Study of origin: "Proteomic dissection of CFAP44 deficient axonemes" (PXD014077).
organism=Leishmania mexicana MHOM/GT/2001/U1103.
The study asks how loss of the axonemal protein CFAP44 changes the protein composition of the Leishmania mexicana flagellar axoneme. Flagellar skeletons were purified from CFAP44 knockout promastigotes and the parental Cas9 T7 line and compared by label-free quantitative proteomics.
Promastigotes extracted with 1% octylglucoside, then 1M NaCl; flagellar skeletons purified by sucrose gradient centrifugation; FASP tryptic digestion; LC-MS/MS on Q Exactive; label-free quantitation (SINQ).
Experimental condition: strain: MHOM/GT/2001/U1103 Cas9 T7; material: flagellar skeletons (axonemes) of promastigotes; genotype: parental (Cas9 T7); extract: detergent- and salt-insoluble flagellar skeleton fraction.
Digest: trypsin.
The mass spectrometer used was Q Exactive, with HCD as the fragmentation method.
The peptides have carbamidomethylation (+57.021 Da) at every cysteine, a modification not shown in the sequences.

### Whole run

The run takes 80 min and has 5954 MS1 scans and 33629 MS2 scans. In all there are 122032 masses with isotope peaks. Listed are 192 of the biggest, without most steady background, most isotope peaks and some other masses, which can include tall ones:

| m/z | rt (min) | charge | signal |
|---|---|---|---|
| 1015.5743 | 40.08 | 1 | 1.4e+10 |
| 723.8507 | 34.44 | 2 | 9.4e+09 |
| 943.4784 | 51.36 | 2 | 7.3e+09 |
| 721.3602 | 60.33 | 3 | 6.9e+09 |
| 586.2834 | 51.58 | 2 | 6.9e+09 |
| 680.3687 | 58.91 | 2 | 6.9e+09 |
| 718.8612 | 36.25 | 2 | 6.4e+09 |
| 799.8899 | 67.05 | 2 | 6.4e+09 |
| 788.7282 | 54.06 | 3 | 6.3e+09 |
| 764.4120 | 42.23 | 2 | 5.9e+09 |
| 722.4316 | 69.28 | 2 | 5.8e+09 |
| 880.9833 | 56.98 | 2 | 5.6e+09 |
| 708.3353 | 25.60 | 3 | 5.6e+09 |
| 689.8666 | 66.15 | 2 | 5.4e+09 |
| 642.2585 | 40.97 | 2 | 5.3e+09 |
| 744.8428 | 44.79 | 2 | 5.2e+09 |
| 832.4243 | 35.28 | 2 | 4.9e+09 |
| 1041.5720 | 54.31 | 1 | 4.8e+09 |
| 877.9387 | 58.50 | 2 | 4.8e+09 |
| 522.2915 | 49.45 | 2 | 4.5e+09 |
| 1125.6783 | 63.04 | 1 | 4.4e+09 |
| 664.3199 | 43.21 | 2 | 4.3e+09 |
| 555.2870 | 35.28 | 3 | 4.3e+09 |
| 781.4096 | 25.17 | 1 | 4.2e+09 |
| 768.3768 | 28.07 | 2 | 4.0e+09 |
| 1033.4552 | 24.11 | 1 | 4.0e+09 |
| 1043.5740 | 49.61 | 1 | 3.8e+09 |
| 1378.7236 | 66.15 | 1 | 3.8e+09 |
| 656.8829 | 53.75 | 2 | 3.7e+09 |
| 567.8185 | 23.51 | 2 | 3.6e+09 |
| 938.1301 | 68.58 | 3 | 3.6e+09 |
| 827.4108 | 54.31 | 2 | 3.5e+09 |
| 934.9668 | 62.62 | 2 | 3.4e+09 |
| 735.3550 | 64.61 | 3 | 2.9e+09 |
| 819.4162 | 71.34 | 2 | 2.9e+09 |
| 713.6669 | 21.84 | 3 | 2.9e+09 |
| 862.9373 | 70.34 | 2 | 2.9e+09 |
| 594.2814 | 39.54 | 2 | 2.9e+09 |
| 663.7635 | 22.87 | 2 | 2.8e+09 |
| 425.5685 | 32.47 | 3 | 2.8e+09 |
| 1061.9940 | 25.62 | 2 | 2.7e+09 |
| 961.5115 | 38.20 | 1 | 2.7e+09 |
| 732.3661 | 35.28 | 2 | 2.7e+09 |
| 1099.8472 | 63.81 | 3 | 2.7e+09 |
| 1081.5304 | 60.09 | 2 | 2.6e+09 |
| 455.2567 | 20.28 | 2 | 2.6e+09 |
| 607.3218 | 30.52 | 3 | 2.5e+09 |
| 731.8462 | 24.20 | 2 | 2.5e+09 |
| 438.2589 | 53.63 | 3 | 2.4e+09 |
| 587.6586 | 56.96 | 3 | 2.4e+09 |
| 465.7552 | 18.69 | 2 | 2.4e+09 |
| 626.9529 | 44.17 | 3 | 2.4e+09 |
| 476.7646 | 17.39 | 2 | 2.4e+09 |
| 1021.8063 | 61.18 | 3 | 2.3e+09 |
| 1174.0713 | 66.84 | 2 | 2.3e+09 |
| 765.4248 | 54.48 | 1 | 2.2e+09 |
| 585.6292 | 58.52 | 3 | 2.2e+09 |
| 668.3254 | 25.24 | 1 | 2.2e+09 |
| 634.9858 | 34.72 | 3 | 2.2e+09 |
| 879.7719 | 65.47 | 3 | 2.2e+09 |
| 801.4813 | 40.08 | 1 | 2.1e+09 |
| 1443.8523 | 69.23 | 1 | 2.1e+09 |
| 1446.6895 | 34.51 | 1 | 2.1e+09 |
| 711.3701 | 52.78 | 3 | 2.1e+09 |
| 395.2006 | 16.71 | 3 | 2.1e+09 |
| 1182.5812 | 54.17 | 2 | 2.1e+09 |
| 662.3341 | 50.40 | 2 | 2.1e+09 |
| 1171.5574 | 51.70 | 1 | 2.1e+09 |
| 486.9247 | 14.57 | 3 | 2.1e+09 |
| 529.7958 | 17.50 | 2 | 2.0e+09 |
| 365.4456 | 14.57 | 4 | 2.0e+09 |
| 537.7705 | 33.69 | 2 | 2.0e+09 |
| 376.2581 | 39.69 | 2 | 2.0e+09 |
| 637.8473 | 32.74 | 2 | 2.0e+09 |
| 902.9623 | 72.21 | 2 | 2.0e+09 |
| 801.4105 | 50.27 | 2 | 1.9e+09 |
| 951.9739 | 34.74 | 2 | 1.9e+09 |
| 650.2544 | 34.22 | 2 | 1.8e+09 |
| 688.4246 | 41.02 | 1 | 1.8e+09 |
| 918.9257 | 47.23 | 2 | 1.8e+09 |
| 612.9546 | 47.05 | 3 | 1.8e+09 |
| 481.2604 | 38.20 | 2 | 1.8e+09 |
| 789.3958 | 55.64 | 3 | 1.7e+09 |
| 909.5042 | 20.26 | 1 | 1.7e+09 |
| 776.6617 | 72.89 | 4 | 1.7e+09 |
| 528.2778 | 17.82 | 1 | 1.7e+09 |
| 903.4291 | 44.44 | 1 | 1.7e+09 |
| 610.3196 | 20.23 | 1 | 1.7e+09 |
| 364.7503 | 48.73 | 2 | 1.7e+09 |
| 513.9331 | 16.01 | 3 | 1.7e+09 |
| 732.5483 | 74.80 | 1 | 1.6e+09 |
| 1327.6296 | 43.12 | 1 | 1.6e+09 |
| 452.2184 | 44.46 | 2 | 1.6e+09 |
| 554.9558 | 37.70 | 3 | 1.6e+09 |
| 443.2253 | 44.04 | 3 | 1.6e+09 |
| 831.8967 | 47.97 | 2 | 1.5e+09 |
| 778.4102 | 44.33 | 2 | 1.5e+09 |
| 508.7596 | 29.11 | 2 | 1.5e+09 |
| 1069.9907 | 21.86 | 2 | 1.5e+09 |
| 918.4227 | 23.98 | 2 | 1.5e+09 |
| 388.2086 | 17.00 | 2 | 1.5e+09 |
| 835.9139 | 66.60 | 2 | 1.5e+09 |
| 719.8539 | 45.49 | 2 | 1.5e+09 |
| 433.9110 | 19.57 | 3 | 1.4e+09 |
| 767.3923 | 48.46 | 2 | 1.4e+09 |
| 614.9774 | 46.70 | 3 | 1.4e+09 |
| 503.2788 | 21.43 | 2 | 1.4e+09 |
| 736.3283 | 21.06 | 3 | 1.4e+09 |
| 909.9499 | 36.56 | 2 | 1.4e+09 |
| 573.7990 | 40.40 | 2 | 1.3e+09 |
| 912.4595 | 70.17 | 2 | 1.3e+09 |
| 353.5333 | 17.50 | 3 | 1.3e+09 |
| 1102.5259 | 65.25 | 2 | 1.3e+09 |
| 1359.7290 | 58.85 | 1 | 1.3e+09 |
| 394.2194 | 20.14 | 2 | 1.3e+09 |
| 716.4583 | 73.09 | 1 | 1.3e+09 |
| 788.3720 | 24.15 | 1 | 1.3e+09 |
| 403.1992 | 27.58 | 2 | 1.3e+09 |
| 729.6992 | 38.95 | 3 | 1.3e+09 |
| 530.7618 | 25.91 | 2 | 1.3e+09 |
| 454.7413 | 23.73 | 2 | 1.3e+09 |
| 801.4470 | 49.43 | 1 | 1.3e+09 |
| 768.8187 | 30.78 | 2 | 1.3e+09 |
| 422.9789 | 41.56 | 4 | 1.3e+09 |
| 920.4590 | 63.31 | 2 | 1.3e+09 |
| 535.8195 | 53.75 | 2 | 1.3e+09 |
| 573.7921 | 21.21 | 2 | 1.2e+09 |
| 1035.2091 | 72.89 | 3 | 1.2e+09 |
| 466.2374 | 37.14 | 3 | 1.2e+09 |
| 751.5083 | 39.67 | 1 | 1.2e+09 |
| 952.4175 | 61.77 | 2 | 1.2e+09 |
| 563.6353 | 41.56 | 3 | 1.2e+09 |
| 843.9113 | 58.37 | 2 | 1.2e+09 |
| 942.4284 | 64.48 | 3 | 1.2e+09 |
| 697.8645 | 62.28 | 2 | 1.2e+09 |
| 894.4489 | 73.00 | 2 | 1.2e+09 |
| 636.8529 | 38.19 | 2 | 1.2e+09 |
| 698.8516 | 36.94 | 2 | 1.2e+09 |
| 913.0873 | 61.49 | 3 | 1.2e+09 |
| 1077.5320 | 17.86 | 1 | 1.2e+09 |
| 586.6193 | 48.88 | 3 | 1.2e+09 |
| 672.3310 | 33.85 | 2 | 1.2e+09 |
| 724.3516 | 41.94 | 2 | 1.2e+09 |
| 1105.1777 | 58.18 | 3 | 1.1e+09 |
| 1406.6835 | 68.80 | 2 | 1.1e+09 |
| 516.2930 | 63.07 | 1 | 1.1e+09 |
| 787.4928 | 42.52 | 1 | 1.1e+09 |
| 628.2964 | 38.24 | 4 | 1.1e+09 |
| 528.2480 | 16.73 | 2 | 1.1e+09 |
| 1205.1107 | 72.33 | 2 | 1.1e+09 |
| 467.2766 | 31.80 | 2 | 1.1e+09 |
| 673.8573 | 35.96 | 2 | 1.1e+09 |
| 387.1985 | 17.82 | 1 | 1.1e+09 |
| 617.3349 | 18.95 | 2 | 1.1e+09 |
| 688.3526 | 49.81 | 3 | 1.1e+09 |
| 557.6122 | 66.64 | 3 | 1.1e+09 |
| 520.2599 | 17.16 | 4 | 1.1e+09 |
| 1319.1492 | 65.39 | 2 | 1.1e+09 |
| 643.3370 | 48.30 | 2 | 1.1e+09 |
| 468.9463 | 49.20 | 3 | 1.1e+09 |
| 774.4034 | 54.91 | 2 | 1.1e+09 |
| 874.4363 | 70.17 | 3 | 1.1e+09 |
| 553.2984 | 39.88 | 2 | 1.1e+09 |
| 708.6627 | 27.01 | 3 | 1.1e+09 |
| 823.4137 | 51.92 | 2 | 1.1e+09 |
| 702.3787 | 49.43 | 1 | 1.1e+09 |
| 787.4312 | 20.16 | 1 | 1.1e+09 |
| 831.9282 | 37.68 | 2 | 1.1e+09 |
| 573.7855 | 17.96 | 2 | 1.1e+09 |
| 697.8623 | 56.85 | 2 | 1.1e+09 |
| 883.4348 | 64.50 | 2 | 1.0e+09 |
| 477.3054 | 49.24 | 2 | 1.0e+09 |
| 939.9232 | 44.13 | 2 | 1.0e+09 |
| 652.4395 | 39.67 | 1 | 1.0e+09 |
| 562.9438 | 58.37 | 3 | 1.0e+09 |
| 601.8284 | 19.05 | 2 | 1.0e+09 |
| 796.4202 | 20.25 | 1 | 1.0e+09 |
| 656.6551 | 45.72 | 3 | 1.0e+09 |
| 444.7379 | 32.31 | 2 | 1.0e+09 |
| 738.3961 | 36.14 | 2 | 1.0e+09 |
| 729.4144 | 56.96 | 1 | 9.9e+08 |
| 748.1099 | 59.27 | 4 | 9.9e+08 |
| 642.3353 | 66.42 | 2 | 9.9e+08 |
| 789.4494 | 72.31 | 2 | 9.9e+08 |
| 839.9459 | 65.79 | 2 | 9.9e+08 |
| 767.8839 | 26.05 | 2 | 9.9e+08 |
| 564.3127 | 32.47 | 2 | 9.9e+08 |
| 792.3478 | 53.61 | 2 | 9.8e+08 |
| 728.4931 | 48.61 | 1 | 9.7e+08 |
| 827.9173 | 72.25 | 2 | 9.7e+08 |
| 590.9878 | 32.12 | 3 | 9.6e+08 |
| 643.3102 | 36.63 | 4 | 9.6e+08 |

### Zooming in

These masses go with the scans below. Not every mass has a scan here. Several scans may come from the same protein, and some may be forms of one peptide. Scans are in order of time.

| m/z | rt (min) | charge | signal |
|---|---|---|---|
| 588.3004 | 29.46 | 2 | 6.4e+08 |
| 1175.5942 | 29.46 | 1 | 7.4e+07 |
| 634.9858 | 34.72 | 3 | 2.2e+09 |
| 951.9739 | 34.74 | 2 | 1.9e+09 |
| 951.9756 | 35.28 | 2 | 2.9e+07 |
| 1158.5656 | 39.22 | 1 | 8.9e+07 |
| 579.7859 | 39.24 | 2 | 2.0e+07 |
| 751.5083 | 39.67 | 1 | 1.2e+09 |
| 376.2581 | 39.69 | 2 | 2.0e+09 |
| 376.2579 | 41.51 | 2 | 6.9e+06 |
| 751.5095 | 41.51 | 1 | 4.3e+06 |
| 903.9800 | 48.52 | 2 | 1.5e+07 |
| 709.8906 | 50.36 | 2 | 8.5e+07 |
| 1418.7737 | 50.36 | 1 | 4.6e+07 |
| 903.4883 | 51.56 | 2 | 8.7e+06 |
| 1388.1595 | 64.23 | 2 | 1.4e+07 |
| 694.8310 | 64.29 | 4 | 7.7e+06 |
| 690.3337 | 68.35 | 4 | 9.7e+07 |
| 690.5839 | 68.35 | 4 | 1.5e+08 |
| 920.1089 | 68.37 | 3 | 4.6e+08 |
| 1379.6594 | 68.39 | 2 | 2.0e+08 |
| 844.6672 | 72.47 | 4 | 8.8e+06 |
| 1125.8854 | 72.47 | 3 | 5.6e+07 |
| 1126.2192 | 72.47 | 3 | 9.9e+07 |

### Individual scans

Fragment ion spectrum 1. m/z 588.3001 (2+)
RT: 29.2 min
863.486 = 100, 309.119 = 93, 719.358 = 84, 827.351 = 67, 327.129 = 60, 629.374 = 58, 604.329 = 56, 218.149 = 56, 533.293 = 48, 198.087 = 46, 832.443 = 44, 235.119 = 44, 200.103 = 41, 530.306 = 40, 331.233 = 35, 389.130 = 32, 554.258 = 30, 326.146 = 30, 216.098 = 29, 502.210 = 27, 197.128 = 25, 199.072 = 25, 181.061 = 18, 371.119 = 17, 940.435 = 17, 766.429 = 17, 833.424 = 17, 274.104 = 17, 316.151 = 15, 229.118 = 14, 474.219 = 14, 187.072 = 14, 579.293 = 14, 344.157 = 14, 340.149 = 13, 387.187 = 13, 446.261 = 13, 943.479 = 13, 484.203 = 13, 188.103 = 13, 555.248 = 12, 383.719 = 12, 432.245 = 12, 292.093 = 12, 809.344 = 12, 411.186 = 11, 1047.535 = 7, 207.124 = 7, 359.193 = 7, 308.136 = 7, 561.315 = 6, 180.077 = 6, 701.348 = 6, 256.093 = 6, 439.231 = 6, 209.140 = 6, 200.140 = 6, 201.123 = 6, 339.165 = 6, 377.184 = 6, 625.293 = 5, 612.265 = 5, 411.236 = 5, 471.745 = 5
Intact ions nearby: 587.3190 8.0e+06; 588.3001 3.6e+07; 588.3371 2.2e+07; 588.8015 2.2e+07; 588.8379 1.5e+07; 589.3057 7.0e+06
Interpretation: QSQLDASDLAK
Chance of being right: 99%
Other contenders: n/a
Peak labels: y7+ = 719.358, b8-H2O+ = 827.351, b3-NH3+ = 327.129, y6+ = 604.329, y2+ = 218.149, y5+ = 533.293, b2-H2O+ = 198.087, y8+ = 832.443, y3+ = 331.233, internal DASD = 389.130, b5-H2O+ = 554.258, b3-H2O+ = 326.146, b2+ = 216.098, b2-NH3+ = 199.072, b9-H2O+ = 940.435, internal DAS = 274.104, internal SDL = 316.151, internal LD = 229.118, internal DA = 187.072, parent-H2O++ = 579.293, b3+ = 344.157, internal LDAS = 387.187, y4+ = 446.261, y9-NH3+ = 943.479, a2+ = 188.103, b5-NH3+ = 555.248, y10+ = 1047.535, y7-H2O+ = 701.348, internal DAS-H2O = 256.093, b4-H2O+ = 439.231, y2-H2O+ = 200.140, y2-NH3+ = 201.123, b6-H2O+ = 625.293, y9-H2O++ = 471.745
Likely interfering peptide: GAALPHVGAVQR (2+, m/z 588.34): b3+ = 200.103, y5+ = 530.306, y6+ = 629.374, y7+ = 766.429, y8+ = 863.486

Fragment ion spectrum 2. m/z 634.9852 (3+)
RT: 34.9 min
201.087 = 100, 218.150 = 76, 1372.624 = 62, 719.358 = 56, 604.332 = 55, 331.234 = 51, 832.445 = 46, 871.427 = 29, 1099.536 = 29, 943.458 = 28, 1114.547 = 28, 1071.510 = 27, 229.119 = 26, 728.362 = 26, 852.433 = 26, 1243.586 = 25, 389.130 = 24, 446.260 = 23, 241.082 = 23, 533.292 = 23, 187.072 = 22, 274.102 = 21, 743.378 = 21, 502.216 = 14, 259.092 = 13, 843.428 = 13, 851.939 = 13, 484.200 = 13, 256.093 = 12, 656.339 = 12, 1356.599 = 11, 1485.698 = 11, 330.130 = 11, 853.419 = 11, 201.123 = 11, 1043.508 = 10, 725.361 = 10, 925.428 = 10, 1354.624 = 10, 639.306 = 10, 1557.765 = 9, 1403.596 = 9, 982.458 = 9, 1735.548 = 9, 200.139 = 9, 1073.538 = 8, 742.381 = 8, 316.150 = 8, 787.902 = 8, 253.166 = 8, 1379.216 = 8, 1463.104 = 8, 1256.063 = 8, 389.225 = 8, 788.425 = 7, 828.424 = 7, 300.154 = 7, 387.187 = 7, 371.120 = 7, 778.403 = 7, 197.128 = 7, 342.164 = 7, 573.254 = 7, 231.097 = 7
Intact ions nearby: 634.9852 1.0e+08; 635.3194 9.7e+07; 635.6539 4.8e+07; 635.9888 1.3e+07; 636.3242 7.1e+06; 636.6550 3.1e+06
Against scan 1, this peptide measures about 727.35 Da heavier. The peaks in common include that scan's y2+, y3+, y4+, y5+, y6+, y7+ and y8+. Moved by the same mass: scan 1's b2+ to 943.458 (b8+ here), b3+ to 1071.510 (b9+ here).
Interpretation: AEEELRQSQLDASDLAK
Chance of being right: 99%
Other contenders: n/a
Peak labels: b2+ = 201.087, y2+ = 218.150, y7+ = 719.358, y6+ = 604.332, y3+ = 331.234, y8+ = 832.445, b8+ = 943.458, b9+ = 1071.510, internal LD = 229.119, b6+ = 728.362, y15++ iso1 = 852.433, internal DASD = 389.130, y4+ = 446.260, internal EE-H2O = 241.082, y5+ = 533.292, internal DA = 187.072, internal DAS = 274.102, internal EE = 259.092, y15-NH3++ = 843.428, y15++ = 851.939, internal DAS-H2O = 256.093, b3+ = 330.130, y2-NH3+ = 201.123, a9+ = 1043.508, b8-H2O+ = 925.428, y2-H2O+ = 200.139, internal SDL = 316.150, internal LDA = 300.154, internal LDAS = 387.187, y14-H2O++ = 778.403, internal EE-CO = 231.097

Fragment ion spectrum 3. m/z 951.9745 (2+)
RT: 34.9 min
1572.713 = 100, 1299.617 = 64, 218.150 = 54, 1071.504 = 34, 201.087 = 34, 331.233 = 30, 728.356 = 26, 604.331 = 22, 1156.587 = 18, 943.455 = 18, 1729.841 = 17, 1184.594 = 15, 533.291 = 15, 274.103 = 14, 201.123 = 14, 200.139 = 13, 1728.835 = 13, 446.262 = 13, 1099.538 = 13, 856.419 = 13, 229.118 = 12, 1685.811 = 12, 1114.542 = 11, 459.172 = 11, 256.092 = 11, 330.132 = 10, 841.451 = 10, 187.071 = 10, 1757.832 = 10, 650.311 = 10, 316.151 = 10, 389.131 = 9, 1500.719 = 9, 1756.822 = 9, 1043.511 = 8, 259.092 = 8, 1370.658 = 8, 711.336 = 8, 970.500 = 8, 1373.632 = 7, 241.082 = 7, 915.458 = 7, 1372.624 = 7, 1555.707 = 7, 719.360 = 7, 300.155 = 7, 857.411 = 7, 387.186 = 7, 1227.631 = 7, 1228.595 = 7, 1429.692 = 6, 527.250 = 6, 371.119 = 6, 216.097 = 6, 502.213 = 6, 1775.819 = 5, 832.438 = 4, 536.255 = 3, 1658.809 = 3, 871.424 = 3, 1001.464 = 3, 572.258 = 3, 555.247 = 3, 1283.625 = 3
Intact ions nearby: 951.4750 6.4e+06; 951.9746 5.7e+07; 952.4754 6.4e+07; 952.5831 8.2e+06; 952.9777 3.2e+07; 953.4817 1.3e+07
Same neutral mass as scan 2, at another charge and at about the same time. The peaks in common include that scan's b9+, y2+, y3+, y4+, y5+, y6+, y7+ and y8+.
Interpretation: AEEELRQSQLDASDLAK
Chance of being right: 99%
Other contenders: n/a
Peak labels: b14+ = 1572.713, b11+ = 1299.617, y2+ = 218.150, b9+ = 1071.504, b2+ = 201.087, y3+ = 331.233, b6+ = 728.356, y6+ = 604.331, b8+ = 943.455, a16+ iso1 = 1729.841, b10+ = 1184.594, y5+ = 533.291, internal DAS = 274.103, y2-NH3+ = 201.123, y2-H2O+ = 200.139, a16+ = 1728.835, y4+ = 446.262, b7+ = 856.419, internal LD = 229.118, b15+ = 1685.811, b4+ = 459.172, internal DAS-H2O = 256.092, b3+ = 330.132, internal DA = 187.071, b16+ iso1 = 1757.832, b11++ = 650.311, internal SDL = 316.151, internal DASD = 389.131, b16+ = 1756.822, a9+ = 1043.511, internal EE = 259.092, b12+ = 1370.658, b6-NH3+ = 711.336, internal EE-H2O = 241.082, a8+ = 915.458, b14-NH3+ = 1555.707, y7+ = 719.360, internal LDA = 300.155, internal LDAS = 387.186, b9-H2O++ = 527.250, internal QS = 216.097, y8+ = 832.438, b9++ = 536.255, b5+ = 572.258

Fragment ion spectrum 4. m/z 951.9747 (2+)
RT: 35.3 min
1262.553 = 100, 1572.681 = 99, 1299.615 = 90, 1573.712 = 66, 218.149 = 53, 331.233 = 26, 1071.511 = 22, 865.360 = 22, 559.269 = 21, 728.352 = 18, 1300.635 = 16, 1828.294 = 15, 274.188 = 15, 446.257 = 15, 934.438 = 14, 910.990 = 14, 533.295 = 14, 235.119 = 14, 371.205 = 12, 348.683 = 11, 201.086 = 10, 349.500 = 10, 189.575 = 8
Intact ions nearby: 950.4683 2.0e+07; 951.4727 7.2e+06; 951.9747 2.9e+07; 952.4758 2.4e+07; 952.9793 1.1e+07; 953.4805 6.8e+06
Same precursor as scan 3 and at about the same time. Shared peaks include that scan's b2+, b6+, b9+, b11+, y2+, y3+, y4+ and y5+.
Interpretation: AEEELRQSQLDASDLAK
Chance of being right: 99%
Other contenders: n/a
Peak labels: b11+ = 1299.615, y2+ = 218.149, y3+ = 331.233, b9+ = 1071.511, b6+ = 728.352, y4+ = 446.257, y5+ = 533.295, b2+ = 201.086

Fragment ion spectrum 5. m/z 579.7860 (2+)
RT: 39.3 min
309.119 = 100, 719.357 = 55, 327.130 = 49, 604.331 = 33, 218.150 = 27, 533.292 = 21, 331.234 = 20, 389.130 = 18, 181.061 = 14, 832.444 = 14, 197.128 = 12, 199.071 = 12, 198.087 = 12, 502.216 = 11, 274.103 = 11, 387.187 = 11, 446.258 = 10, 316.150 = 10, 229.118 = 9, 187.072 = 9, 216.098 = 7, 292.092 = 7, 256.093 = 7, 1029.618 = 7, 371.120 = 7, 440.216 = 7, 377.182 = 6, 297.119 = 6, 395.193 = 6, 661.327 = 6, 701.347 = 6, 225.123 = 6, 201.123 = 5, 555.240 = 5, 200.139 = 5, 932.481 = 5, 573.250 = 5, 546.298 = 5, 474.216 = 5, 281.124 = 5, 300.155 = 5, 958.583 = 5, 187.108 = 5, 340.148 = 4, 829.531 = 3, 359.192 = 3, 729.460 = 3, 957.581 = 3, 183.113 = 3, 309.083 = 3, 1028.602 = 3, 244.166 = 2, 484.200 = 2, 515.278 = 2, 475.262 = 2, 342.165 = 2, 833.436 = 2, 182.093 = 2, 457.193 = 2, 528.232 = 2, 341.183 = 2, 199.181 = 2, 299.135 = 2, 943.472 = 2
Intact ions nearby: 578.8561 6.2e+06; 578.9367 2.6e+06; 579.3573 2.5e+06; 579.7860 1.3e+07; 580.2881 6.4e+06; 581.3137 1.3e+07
Against scan 1, the neutral mass is about 17.03 Da lighter. Recurring here: scan 1's y2+, y3+, y4+, y5+, y6+, y7+ and y8+. Shifted by that mass: scan 1's b2+ to 199.071, b3+ to 327.130.
Interpretation: (pyro)-QSQLDASDLAK
Chance of being right: 99%
Other contenders: n/a
Peak labels: b3-H2O+ = 309.119, y7+ = 719.357, b3+ = 327.130, y6+ = 604.331, y2+ = 218.150, y5+ = 533.292, y3+ = 331.234, internal DASD = 389.130, b2-H2O+ = 181.061, y8+ = 832.444, b2+ = 199.071, internal SQ-H2O = 198.087, internal DAS = 274.103, internal LDAS = 387.187, y4+ = 446.258, internal SDL = 316.150, internal LD = 229.118, internal DA = 187.072, internal SQ = 216.098, internal DAS-H2O = 256.093, b4+ = 440.216, y7-H2O+ = 701.347, y2-NH3+ = 201.123, b5+ = 555.240, y2-H2O+ = 200.139, internal LDA = 300.155, y5-H2O+ = 515.278, a3+ = 299.135, y9-NH3+ = 943.472

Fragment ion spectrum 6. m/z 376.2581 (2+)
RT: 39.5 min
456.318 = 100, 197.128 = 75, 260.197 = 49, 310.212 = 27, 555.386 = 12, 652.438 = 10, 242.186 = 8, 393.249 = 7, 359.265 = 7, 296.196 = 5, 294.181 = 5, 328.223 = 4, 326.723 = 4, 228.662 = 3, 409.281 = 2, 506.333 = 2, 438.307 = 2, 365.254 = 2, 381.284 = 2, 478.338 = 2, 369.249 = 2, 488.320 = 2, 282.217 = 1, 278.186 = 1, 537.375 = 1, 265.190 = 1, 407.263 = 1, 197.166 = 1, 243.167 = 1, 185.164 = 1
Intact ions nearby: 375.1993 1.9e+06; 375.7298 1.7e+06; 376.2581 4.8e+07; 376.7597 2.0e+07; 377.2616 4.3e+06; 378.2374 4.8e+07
Interpretation: VPVPVLK
Chance of being right: 99%
Other contenders: n/a
Peak labels: y4+ = 456.318, b2+ = 197.128, y2+ = 260.197, internal PVL = 310.212, y5+ = 555.386, y6+ = 652.438, y2-H2O+ = 242.186, b4+ = 393.249, y3+ = 359.265, b3+ = 296.196, internal PVP = 294.181, y6++ = 326.723, y4++ = 228.662, internal VPVL = 409.281, internal PVPVL = 506.333, y4-H2O+ = 438.307, a4+ = 365.254, b3-H2O+ = 278.186, y2-NH3+ = 243.167

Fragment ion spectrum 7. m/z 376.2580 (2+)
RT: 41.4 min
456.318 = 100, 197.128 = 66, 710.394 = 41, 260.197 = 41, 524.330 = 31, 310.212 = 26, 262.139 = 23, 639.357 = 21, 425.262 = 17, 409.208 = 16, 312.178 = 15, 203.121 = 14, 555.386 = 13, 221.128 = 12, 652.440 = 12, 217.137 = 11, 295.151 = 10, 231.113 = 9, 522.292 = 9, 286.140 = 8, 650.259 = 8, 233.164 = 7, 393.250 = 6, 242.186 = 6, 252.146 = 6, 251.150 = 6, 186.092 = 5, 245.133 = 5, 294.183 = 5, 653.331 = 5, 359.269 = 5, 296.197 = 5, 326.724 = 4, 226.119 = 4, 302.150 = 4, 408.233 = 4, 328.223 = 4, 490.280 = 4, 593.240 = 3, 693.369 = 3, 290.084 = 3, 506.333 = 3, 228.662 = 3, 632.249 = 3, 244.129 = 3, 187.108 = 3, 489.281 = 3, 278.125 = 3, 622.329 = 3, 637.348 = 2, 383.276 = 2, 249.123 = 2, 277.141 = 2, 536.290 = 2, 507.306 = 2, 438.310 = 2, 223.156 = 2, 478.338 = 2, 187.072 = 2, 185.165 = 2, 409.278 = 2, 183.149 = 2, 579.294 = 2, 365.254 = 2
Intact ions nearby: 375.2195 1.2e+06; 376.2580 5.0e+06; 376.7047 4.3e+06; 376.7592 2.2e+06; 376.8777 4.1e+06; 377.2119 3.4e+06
Same precursor as scan 6, but 2 min later. The peaks in common include scan 6's b4+, y2+, y3+, y4+, y4++, y5+, y6+ and y6++.
Interpretation: VPVPVLK
Chance of being right: 99%
Other contenders: n/a
Peak labels: y4+ = 456.318, b2+ = 197.128, y2+ = 260.197, internal PVL = 310.212, y5+ = 555.386, y6+ = 652.440, b4+ = 393.250, y2-H2O+ = 242.186, internal PVP = 294.183, y3+ = 359.269, b3+ = 296.197, y6++ = 326.724, internal PVPVL = 506.333, y4++ = 228.662, y4-H2O+ = 438.310, internal VPVL = 409.278, a4+ = 365.254
Likely interfering peptide: FTAVADVLHR (3+, m/z 376.88): b2+ = 249.123, y2+ = 312.178, y3+ = 425.262, y4+ = 524.330, y5+ = 639.357, y6+ = 710.394

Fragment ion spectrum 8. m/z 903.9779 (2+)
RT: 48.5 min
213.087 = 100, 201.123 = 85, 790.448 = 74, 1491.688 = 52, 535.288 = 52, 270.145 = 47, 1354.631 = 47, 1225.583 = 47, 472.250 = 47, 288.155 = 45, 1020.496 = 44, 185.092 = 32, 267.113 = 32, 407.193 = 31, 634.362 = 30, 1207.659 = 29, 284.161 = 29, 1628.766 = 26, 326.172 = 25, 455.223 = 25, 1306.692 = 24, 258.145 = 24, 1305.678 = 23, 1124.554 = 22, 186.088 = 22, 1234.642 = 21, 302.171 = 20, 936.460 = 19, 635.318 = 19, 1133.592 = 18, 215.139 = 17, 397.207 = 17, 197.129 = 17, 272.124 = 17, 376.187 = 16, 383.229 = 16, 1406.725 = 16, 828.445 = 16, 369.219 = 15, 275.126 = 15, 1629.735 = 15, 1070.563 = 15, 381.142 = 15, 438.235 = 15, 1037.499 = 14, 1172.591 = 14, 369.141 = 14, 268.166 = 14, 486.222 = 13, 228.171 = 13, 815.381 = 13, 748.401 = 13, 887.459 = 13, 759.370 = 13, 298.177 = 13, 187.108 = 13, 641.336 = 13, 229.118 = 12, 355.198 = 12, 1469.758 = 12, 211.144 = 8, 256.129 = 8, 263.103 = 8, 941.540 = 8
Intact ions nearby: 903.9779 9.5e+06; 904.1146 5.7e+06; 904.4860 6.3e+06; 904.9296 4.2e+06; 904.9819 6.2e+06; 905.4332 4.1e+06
Interpretation: TVSLTATIDN(deam)GVVKMEK
Chance of being right: 98%
Other contenders: n/a
Peak labels: b2+ = 201.123, y7+ = 790.448, y4+ = 535.288, b3-H2O+ = 270.145, b3+ = 288.155, y9+ = 1020.496, y3+ = 407.193, y5+ = 634.362, internal SLT-H2O = 284.161, y12+ iso1 = 1306.692, y2-H2O+ = 258.145, y12+ = 1305.678, y11+ = 1234.642, internal SLT = 302.171, y10+ = 1133.592, internal N(deam)GV = 272.124, b4-H2O+ = 383.229, y13+ = 1406.725, y8-H2O+ = 887.459

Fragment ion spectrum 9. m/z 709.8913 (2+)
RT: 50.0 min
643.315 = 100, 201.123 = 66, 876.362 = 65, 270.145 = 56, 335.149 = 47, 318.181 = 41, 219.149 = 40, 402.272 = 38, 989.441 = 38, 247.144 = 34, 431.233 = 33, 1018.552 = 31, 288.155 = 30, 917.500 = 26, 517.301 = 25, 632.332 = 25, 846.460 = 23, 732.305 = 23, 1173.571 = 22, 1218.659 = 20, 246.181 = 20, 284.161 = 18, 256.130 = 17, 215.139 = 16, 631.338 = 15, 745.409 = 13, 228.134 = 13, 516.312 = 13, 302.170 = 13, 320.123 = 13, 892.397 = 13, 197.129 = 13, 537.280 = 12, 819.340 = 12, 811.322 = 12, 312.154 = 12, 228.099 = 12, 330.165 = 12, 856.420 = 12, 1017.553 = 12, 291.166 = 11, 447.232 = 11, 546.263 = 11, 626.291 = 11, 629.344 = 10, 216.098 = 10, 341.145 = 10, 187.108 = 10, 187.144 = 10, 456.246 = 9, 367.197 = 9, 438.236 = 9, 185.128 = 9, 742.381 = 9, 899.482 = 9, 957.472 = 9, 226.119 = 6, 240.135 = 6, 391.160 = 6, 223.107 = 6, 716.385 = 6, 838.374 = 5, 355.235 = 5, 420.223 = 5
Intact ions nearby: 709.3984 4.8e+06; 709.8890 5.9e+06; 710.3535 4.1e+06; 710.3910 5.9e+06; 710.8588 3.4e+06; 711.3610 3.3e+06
Relative to scan 8, this peptide measures about 388.17 Da lighter. Recurring here: that scan's b2+ and b3+. Shifted by that mass: scan 8's y5+ to 246.181 (y2+ here), y7+ to 402.272 (y4+ here), y9+ to 632.332 (y6+ here), y10+ to 745.409 (y7+ here), y11+ to 846.460 (y8+ here).
Interpretation: TVSLTATIDN(deam)GVVK
Chance of being right: 98%
Other contenders: n/a
Peak labels: b2+ = 201.123, b3-H2O+ = 270.145, y4+ = 402.272, y10+ = 1018.552, b3+ = 288.155, y9+ = 917.500, y5+ = 517.301, y6+ = 632.332, y8+ = 846.460, y12+ = 1218.659, y2+ = 246.181, internal SLT-H2O = 284.161, y7+ = 745.409, internal SLT = 302.170, internal TID-H2O = 312.154, internal TID = 330.165, y9-H2O+ = 899.482

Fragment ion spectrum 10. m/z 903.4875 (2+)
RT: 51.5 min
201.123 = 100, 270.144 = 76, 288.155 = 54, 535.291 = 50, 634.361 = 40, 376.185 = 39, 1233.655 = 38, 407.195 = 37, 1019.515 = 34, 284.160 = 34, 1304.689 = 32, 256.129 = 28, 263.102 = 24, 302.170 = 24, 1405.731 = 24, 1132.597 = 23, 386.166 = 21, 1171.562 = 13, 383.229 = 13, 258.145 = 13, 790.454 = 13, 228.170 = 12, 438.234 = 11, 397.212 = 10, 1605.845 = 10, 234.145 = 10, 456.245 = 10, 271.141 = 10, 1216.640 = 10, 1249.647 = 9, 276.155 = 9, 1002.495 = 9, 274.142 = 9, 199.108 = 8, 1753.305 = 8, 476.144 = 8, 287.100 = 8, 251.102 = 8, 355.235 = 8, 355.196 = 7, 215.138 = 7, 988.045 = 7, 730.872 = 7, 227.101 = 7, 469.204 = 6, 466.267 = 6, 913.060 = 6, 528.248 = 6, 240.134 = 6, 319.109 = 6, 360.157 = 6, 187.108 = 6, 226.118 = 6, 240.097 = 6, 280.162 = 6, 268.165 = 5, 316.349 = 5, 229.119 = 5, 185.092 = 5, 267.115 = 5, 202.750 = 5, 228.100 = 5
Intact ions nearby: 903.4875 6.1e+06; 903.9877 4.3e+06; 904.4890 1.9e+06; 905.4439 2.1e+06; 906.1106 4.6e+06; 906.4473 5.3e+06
Against scan 8, the neutral mass is about 0.98 Da lighter. Shared peaks include scan 8's b2+, b3+, y3+, y4+, y5+ and y7+. Moved by the same mass: scan 8's y9+ to 1019.515, y10+ to 1132.597, y11+ to 1233.655, y12+ to 1304.689, y13+ to 1405.731.
Interpretation: TVSLTATIDNGVVKMEK
Chance of being right: 99%
Other contenders: n/a
Peak labels: b2+ = 201.123, b3-H2O+ = 270.144, b3+ = 288.155, y4+ = 535.291, y5+ = 634.361, y11+ = 1233.655, y3+ = 407.195, y9+ = 1019.515, internal SLT-H2O = 284.160, y12+ = 1304.689, internal SLT = 302.170, y13+ = 1405.731, y10+ = 1132.597, internal DNGV = 386.166, b4-H2O+ = 383.229, y2-H2O+ = 258.145, y7+ = 790.454, internal VK = 228.170, y15+ = 1605.845, internal NGV = 271.141, y11-NH3+ = 1216.640, y2+ = 276.155, y9-NH3+ = 1002.495, internal DNG = 287.100, internal LT = 215.138, internal VS = 187.108, internal ID = 229.119

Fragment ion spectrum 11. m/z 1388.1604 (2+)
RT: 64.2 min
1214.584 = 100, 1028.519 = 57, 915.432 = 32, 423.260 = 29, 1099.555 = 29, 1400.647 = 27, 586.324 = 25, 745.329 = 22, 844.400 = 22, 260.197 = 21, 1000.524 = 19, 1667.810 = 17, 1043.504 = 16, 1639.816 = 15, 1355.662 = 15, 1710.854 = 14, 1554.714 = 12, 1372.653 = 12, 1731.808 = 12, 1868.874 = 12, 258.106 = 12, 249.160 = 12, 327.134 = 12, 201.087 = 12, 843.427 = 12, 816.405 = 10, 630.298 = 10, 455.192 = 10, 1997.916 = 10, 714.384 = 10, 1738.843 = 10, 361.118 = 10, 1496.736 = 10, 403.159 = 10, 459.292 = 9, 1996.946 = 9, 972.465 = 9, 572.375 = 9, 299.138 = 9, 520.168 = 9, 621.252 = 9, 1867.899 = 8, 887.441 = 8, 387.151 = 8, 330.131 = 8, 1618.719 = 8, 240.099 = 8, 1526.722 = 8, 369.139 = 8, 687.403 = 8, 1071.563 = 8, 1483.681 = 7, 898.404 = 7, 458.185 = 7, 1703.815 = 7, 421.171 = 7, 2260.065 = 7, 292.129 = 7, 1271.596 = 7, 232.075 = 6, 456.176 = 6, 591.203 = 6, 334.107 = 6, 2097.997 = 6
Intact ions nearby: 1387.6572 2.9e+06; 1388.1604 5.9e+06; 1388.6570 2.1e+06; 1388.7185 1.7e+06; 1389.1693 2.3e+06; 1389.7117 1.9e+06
Interpretation: ACEIRDVAIADGEM(ox)AIAEEQYYIK isolated at M+1
Chance of being right: 99%
Other contenders: n/a
Peak labels: b11+ = 1214.584, b9+ = 1028.519, b8+ = 915.432, y3+ = 423.260, b10+ = 1099.555, b13+ = 1400.647, y4+ = 586.324, b6+ = 745.329, b7+ = 844.400, y2+ = 260.197, a9+ = 1000.524, b16-CH4SO+ = 1667.810, y8+ = 1043.504, parent-CH4SO++ = 1355.662, b15-CH4SO+ = 1554.714, a13+ = 1372.653, b16+ = 1731.808, internal EQ = 258.106, internal YY = 327.134, internal AE = 201.087, y6+ = 843.427, a7+ = 816.405, b5+ = 630.298, internal QYY = 455.192, y5+ = 714.384, b17-CH4SO+ = 1738.843, b3+ = 361.118, y13-CH4SO+ = 1496.736, internal EQY-H2O = 403.159, y7+ = 972.465, internal YY-CO = 299.138, a8+ = 887.441, internal EEQ = 387.151, internal AEE = 330.131, b15+ = 1618.719, internal EQ-H2O = 240.099, internal EEQ-H2O = 369.139, a10+ = 1071.563, b14-CH4SO+ = 1483.681, b8-NH3+ = 898.404, internal AEEQ = 458.185, a16+ = 1703.815, internal EQY = 421.171, internal QY = 292.129, b12+ = 1271.596, b2+ = 232.075, internal GEM(ox) = 334.107

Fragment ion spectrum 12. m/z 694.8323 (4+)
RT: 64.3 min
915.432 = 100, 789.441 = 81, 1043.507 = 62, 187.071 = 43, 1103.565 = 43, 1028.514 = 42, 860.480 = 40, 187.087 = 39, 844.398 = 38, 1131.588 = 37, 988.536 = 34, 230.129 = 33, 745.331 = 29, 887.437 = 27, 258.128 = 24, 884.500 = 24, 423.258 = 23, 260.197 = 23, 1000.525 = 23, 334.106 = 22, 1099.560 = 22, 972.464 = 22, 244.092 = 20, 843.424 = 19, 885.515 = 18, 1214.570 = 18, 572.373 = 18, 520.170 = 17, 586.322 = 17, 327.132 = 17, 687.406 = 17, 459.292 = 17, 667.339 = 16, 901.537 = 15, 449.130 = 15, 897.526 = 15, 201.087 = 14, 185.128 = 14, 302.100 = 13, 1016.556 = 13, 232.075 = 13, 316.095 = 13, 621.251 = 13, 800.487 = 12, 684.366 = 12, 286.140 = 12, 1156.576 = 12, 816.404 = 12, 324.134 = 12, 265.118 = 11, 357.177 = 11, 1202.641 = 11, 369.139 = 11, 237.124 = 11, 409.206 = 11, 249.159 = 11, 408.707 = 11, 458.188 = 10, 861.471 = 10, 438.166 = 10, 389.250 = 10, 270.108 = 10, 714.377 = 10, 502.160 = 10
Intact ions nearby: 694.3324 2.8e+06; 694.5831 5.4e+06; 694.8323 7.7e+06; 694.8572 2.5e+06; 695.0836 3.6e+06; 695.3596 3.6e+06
Interpretation: ACEIRDVAIADGEM(ox)AIAEEQYYIK isolated at M+2
Chance of being right: 99%
Other contenders: n/a
Peak labels: b8+ = 915.432, y8+ = 1043.507, b9+ = 1028.514, b7+ = 844.398, b6+ = 745.331, a8+ = 887.437, y3+ = 423.258, y2+ = 260.197, a9+ = 1000.525, internal GEM(ox) = 334.106, b10+ = 1099.560, y7+ = 972.464, internal ADG = 244.092, y6+ = 843.424, b11+ = 1214.570, y4+ = 586.322, internal DGEM(ox) = 449.130, internal DGE = 302.100, b2+ = 232.075, internal GEM(ox)-H2O = 316.095, internal DVA = 286.140, y9+ = 1156.576, a7+ = 816.404, internal IADG = 357.177, internal AEEQ = 458.188, y5+ = 714.377

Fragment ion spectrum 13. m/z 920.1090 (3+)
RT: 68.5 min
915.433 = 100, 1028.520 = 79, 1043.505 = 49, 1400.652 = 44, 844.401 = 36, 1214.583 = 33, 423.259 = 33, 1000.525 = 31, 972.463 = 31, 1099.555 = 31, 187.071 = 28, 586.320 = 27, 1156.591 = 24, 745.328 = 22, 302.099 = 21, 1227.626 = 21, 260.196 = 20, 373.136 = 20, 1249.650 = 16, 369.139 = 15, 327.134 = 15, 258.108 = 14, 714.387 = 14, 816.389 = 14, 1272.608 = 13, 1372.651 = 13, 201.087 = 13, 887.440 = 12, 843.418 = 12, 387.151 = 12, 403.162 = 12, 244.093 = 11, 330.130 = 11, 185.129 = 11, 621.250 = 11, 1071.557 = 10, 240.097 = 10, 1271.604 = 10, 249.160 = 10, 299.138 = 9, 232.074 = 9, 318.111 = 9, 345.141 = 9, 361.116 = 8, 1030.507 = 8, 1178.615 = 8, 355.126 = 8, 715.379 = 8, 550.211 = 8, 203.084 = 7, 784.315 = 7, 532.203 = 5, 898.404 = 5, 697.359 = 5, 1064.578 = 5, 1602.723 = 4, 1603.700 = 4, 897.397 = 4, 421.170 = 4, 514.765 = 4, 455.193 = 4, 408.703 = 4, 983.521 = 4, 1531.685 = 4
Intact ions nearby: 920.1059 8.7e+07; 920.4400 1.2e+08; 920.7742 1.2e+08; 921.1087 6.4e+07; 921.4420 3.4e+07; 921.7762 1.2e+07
Interpretation: ACEIRDVAIADGEMAIAEEQYYIK
Chance of being right: 99%
Other contenders: n/a
Peak labels: b8+ = 915.433, b9+ = 1028.520, y8+ = 1043.505, b13+ = 1400.652, b7+ = 844.401, b11+ = 1214.583, y3+ = 423.259, a9+ = 1000.525, y7+ = 972.463, b10+ = 1099.555, internal AD = 187.071, y4+ = 586.320, y9+ = 1156.591, b6+ = 745.328, internal DGE = 302.099, y10+ = 1227.626, y2+ = 260.196, internal ADGE = 373.136, internal EEQ-H2O = 369.139, internal YY = 327.134, internal EQ = 258.108, y5+ = 714.387, b12+ iso1 = 1272.608, a13+ = 1372.651, internal AE = 201.087, a8+ = 887.440, y6+ = 843.418, internal EEQ = 387.151, internal CEI = 403.162, internal ADG = 244.093, internal AEE = 330.130, internal AI = 185.129, a10+ = 1071.557, internal EQ-H2O = 240.097, b12+ = 1271.604, internal YY-CO = 299.138, b2+ = 232.074, internal GEM = 318.111, b3+ = 361.116, internal EEQY = 550.211, internal MA = 203.084, b8-NH3+ = 898.404, y5-NH3+ = 697.359, b15+ = 1602.723, internal EQY = 421.170, b9++ = 514.765, internal QYY = 455.193, b14+ = 1531.685

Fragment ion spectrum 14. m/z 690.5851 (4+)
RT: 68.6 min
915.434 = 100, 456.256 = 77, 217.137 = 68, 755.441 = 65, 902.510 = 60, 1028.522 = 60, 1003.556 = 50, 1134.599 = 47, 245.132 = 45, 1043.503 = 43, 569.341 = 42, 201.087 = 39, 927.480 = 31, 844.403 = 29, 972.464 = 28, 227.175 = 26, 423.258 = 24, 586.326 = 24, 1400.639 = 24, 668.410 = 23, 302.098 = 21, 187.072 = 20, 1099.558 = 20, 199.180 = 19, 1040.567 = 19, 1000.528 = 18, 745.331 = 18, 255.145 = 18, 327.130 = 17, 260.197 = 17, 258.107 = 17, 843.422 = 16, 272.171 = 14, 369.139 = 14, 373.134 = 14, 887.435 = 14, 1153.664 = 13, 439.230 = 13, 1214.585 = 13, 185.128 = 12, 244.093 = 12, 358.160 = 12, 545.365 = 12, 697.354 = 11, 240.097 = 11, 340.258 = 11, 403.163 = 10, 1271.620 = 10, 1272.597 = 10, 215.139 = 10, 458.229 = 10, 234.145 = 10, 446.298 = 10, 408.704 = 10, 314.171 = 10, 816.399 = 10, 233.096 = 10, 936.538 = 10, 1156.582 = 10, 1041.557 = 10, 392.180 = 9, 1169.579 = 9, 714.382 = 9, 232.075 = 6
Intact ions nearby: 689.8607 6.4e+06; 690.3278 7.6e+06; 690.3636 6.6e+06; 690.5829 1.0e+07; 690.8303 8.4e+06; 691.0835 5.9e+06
Interpretation: ACEIRDVAIADGEMAIAEEQYYIK isolated at M+1
Chance of being right: 99%
Other contenders: n/a
Peak labels: b8+ = 915.434, b9+ = 1028.522, y8+ = 1043.503, b7+ = 844.403, y7+ = 972.464, y3+ = 423.258, y4+ = 586.326, b13+ = 1400.639, internal DGE = 302.098, b10+ = 1099.558, a9+ = 1000.528, b6+ = 745.331, y2+ = 260.197, y6+ = 843.422, internal ADGE = 373.134, a8+ = 887.435, b11+ = 1214.585, internal ADG = 244.093, y5-NH3+ = 697.354, internal CEI = 403.163, b12+ = 1271.620, b8++ = 458.229, internal IAE = 314.171, a7+ = 816.399, y9+ = 1156.582, y5+ = 714.382, b2+ = 232.075

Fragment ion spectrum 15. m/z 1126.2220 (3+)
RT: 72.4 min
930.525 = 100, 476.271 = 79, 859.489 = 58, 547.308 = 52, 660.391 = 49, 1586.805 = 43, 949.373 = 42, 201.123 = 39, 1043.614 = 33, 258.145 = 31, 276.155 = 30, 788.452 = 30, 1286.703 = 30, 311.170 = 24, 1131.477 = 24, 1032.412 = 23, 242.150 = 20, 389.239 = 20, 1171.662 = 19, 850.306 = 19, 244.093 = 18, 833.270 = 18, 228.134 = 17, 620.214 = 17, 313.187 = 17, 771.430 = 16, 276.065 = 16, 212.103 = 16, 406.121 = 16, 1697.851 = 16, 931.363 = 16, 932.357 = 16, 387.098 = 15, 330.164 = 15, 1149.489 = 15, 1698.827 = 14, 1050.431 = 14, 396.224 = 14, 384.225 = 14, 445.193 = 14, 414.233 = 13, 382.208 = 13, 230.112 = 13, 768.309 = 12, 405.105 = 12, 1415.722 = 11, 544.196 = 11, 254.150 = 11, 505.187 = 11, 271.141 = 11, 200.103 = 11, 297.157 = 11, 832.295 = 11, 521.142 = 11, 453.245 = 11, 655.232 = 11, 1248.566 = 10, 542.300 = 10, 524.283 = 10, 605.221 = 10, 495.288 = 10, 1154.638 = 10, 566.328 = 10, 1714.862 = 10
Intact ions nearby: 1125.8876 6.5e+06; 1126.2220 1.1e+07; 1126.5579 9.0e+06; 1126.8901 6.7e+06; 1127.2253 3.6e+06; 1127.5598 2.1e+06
Interpretation: SLEDCMNVTVVQTALQGNEDQIAAQLASIEK isolated at M+1
Chance of being right: 98%
Other contenders: n/a
Peak labels: y9+ = 930.525, y4+ = 476.271, y8+ = 859.489, y5+ = 547.308, y6+ = 660.391, y15+ = 1586.805, b8+ = 949.373, b2+ = 201.123, y10+ = 1043.614, y2-H2O+ = 258.145, y2+ = 276.155, y7+ = 788.452, y12+ = 1286.703, b10-H2O+ = 1131.477, b9-H2O+ = 1032.412, internal LQ = 242.150, y3+ = 389.239, y11+ = 1171.662, b7+ = 850.306, internal NE = 244.093, b7-NH3+ = 833.270, internal VQ = 228.134, internal ALQ = 313.187, y7-NH3+ = 771.430, internal DC = 276.065, internal QT-H2O = 212.103, internal CMN = 406.121, y16-NH3+ = 1697.851, b8-H2O+ = 931.363, b8-NH3+ = 932.357, internal EDC-H2O = 387.098, b3+ = 330.164, b10+ = 1149.489, b9+ = 1050.431, internal QIAA = 384.225, b4+ = 445.193, internal NVTV = 414.233, internal QT = 230.112, internal EDC = 405.105, y13+ = 1415.722, internal CMNV = 505.187, internal AAQ = 271.141, internal AQ = 200.103, b7-H2O+ = 832.295, b11+ = 1248.566, b5+ = 605.221, y11-NH3+ = 1154.638, y16+ = 1714.862

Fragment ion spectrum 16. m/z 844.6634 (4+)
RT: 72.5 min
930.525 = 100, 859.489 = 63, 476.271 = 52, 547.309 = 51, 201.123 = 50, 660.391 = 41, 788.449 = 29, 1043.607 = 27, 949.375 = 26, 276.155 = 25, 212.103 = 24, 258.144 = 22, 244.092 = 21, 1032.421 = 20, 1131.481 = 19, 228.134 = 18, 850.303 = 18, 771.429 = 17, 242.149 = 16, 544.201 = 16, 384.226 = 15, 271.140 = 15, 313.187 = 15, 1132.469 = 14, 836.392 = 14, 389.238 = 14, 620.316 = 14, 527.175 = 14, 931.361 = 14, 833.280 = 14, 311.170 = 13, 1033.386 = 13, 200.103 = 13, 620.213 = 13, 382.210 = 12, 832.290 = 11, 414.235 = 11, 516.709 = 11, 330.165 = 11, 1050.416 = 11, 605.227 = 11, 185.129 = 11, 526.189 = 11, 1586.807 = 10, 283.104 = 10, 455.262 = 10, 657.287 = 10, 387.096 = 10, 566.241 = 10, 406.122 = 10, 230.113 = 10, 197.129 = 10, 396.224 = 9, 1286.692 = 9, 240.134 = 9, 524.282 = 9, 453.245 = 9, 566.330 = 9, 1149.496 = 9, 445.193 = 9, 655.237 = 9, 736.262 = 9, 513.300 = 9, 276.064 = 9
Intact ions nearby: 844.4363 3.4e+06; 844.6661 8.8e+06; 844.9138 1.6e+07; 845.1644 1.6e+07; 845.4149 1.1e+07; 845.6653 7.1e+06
Interpretation: SLEDCMNVTVVQTALQGNEDQIAAQLASIEK
Chance of being right: 99%
Other contenders: n/a
Peak labels: y9+ = 930.525, y8+ = 859.489, y4+ = 476.271, y5+ = 547.309, b2+ = 201.123, y6+ = 660.391, y7+ = 788.449, y10+ = 1043.607, b8+ = 949.375, y2+ = 276.155, internal QT-H2O = 212.103, y2-H2O+ = 258.144, internal NE = 244.092, b9-H2O+ = 1032.421, b10-H2O+ = 1131.481, internal VQ = 228.134, b7+ = 850.303, y7-NH3+ = 771.429, internal LQ = 242.149, internal QIAA = 384.226, internal AAQ = 271.140, internal ALQ = 313.187, b10-NH3+ = 1132.469, y3+ = 389.238, b8-H2O+ = 931.361, b7-NH3+ = 833.280, b9-NH3+ = 1033.386, internal AQ = 200.103, b7-H2O+ = 832.290, internal NVTV = 414.235, b3+ = 330.165, b9+ = 1050.416, b5+ = 605.227, internal AL = 185.129, y15+ = 1586.807, internal CMN = 406.122, internal QT = 230.113, y12+ = 1286.692, b10+ = 1149.496, b4+ = 445.193, b6+ = 736.262, y10-H2O++ = 513.300, internal DC = 276.064

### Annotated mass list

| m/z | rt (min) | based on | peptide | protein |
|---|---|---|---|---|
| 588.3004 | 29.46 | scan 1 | QSQLDASDLAK | Paraflagellar rod protein 2C (E9AQV6) |
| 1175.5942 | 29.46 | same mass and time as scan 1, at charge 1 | QSQLDASDLAK | Paraflagellar rod protein 2C (E9AQV6) |
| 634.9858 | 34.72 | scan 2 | AEEELRQSQLDASDLAK | Paraflagellar rod protein 2C (E9AQV6) |
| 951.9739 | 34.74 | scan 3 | AEEELRQSQLDASDLAK | Paraflagellar rod protein 2C (E9AQV6) |
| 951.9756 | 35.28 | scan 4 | AEEELRQSQLDASDLAK | Paraflagellar rod protein 2C (E9AQV6) |
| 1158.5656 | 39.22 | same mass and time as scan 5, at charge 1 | (pyro)-QSQLDASDLAK | Paraflagellar rod protein 2C (E9AQV6) |
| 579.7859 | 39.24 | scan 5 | (pyro)-QSQLDASDLAK | Paraflagellar rod protein 2C (E9AQV6) |
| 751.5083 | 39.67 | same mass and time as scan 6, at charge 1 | VPVPVLK | Paraflagellar rod protein 2C (E9AQV6) |
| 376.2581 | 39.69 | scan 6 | VPVPVLK | Paraflagellar rod protein 2C (E9AQV6) |
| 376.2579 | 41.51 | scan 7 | VPVPVLK | Paraflagellar rod protein 2C (E9AQV6) |
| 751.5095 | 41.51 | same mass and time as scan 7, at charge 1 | VPVPVLK | Paraflagellar rod protein 2C (E9AQV6) |
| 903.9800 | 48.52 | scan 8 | TVSLTATIDN(deam)GVVKMEK | Paraflagellar rod protein 2C (E9AQV6) |
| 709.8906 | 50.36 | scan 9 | TVSLTATIDN(deam)GVVK | Paraflagellar rod protein 2C (E9AQV6) |
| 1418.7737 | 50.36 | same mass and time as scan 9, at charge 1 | TVSLTATIDN(deam)GVVK | Paraflagellar rod protein 2C (E9AQV6) |
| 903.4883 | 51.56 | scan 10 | TVSLTATIDNGVVKMEK | Paraflagellar rod protein 2C (E9AQV6) |
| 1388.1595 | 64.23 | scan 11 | ACEIRDVAIADGEM(ox)AIAEEQYYIK isolated at M+1 | Paraflagellar rod protein 2C (E9AQV6) |
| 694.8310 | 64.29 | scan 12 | ACEIRDVAIADGEM(ox)AIAEEQYYIK isolated at M+2 | Paraflagellar rod protein 2C (E9AQV6) |
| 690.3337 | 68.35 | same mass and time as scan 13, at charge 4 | ACEIRDVAIADGEMAIAEEQYYIK | Paraflagellar rod protein 2C (E9AQV6) |
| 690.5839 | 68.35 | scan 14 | ACEIRDVAIADGEMAIAEEQYYIK isolated at M+1 | Paraflagellar rod protein 2C (E9AQV6) |
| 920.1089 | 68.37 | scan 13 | ACEIRDVAIADGEMAIAEEQYYIK | Paraflagellar rod protein 2C (E9AQV6) |
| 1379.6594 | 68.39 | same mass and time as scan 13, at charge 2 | ACEIRDVAIADGEMAIAEEQYYIK | Paraflagellar rod protein 2C (E9AQV6) |
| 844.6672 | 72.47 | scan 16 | SLEDCMNVTVVQTALQGNEDQIAAQLASIEK | Paraflagellar rod protein 2C (E9AQV6) |
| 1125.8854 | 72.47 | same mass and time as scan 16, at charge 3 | SLEDCMNVTVVQTALQGNEDQIAAQLASIEK | Paraflagellar rod protein 2C (E9AQV6) |
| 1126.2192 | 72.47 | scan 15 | SLEDCMNVTVVQTALQGNEDQIAAQLASIEK isolated at M+1 | Paraflagellar rod protein 2C (E9AQV6) |

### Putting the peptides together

- Scans 1, 2, 3, 4, 5, 6, 7, 8, 9, 10, 11, 12, 13, 14, 15 and 16: 7 peptides of Paraflagellar rod protein 2C (LMXM_16_1430, E9AQV6). These scans cover residues 211-306 of its 668 residues.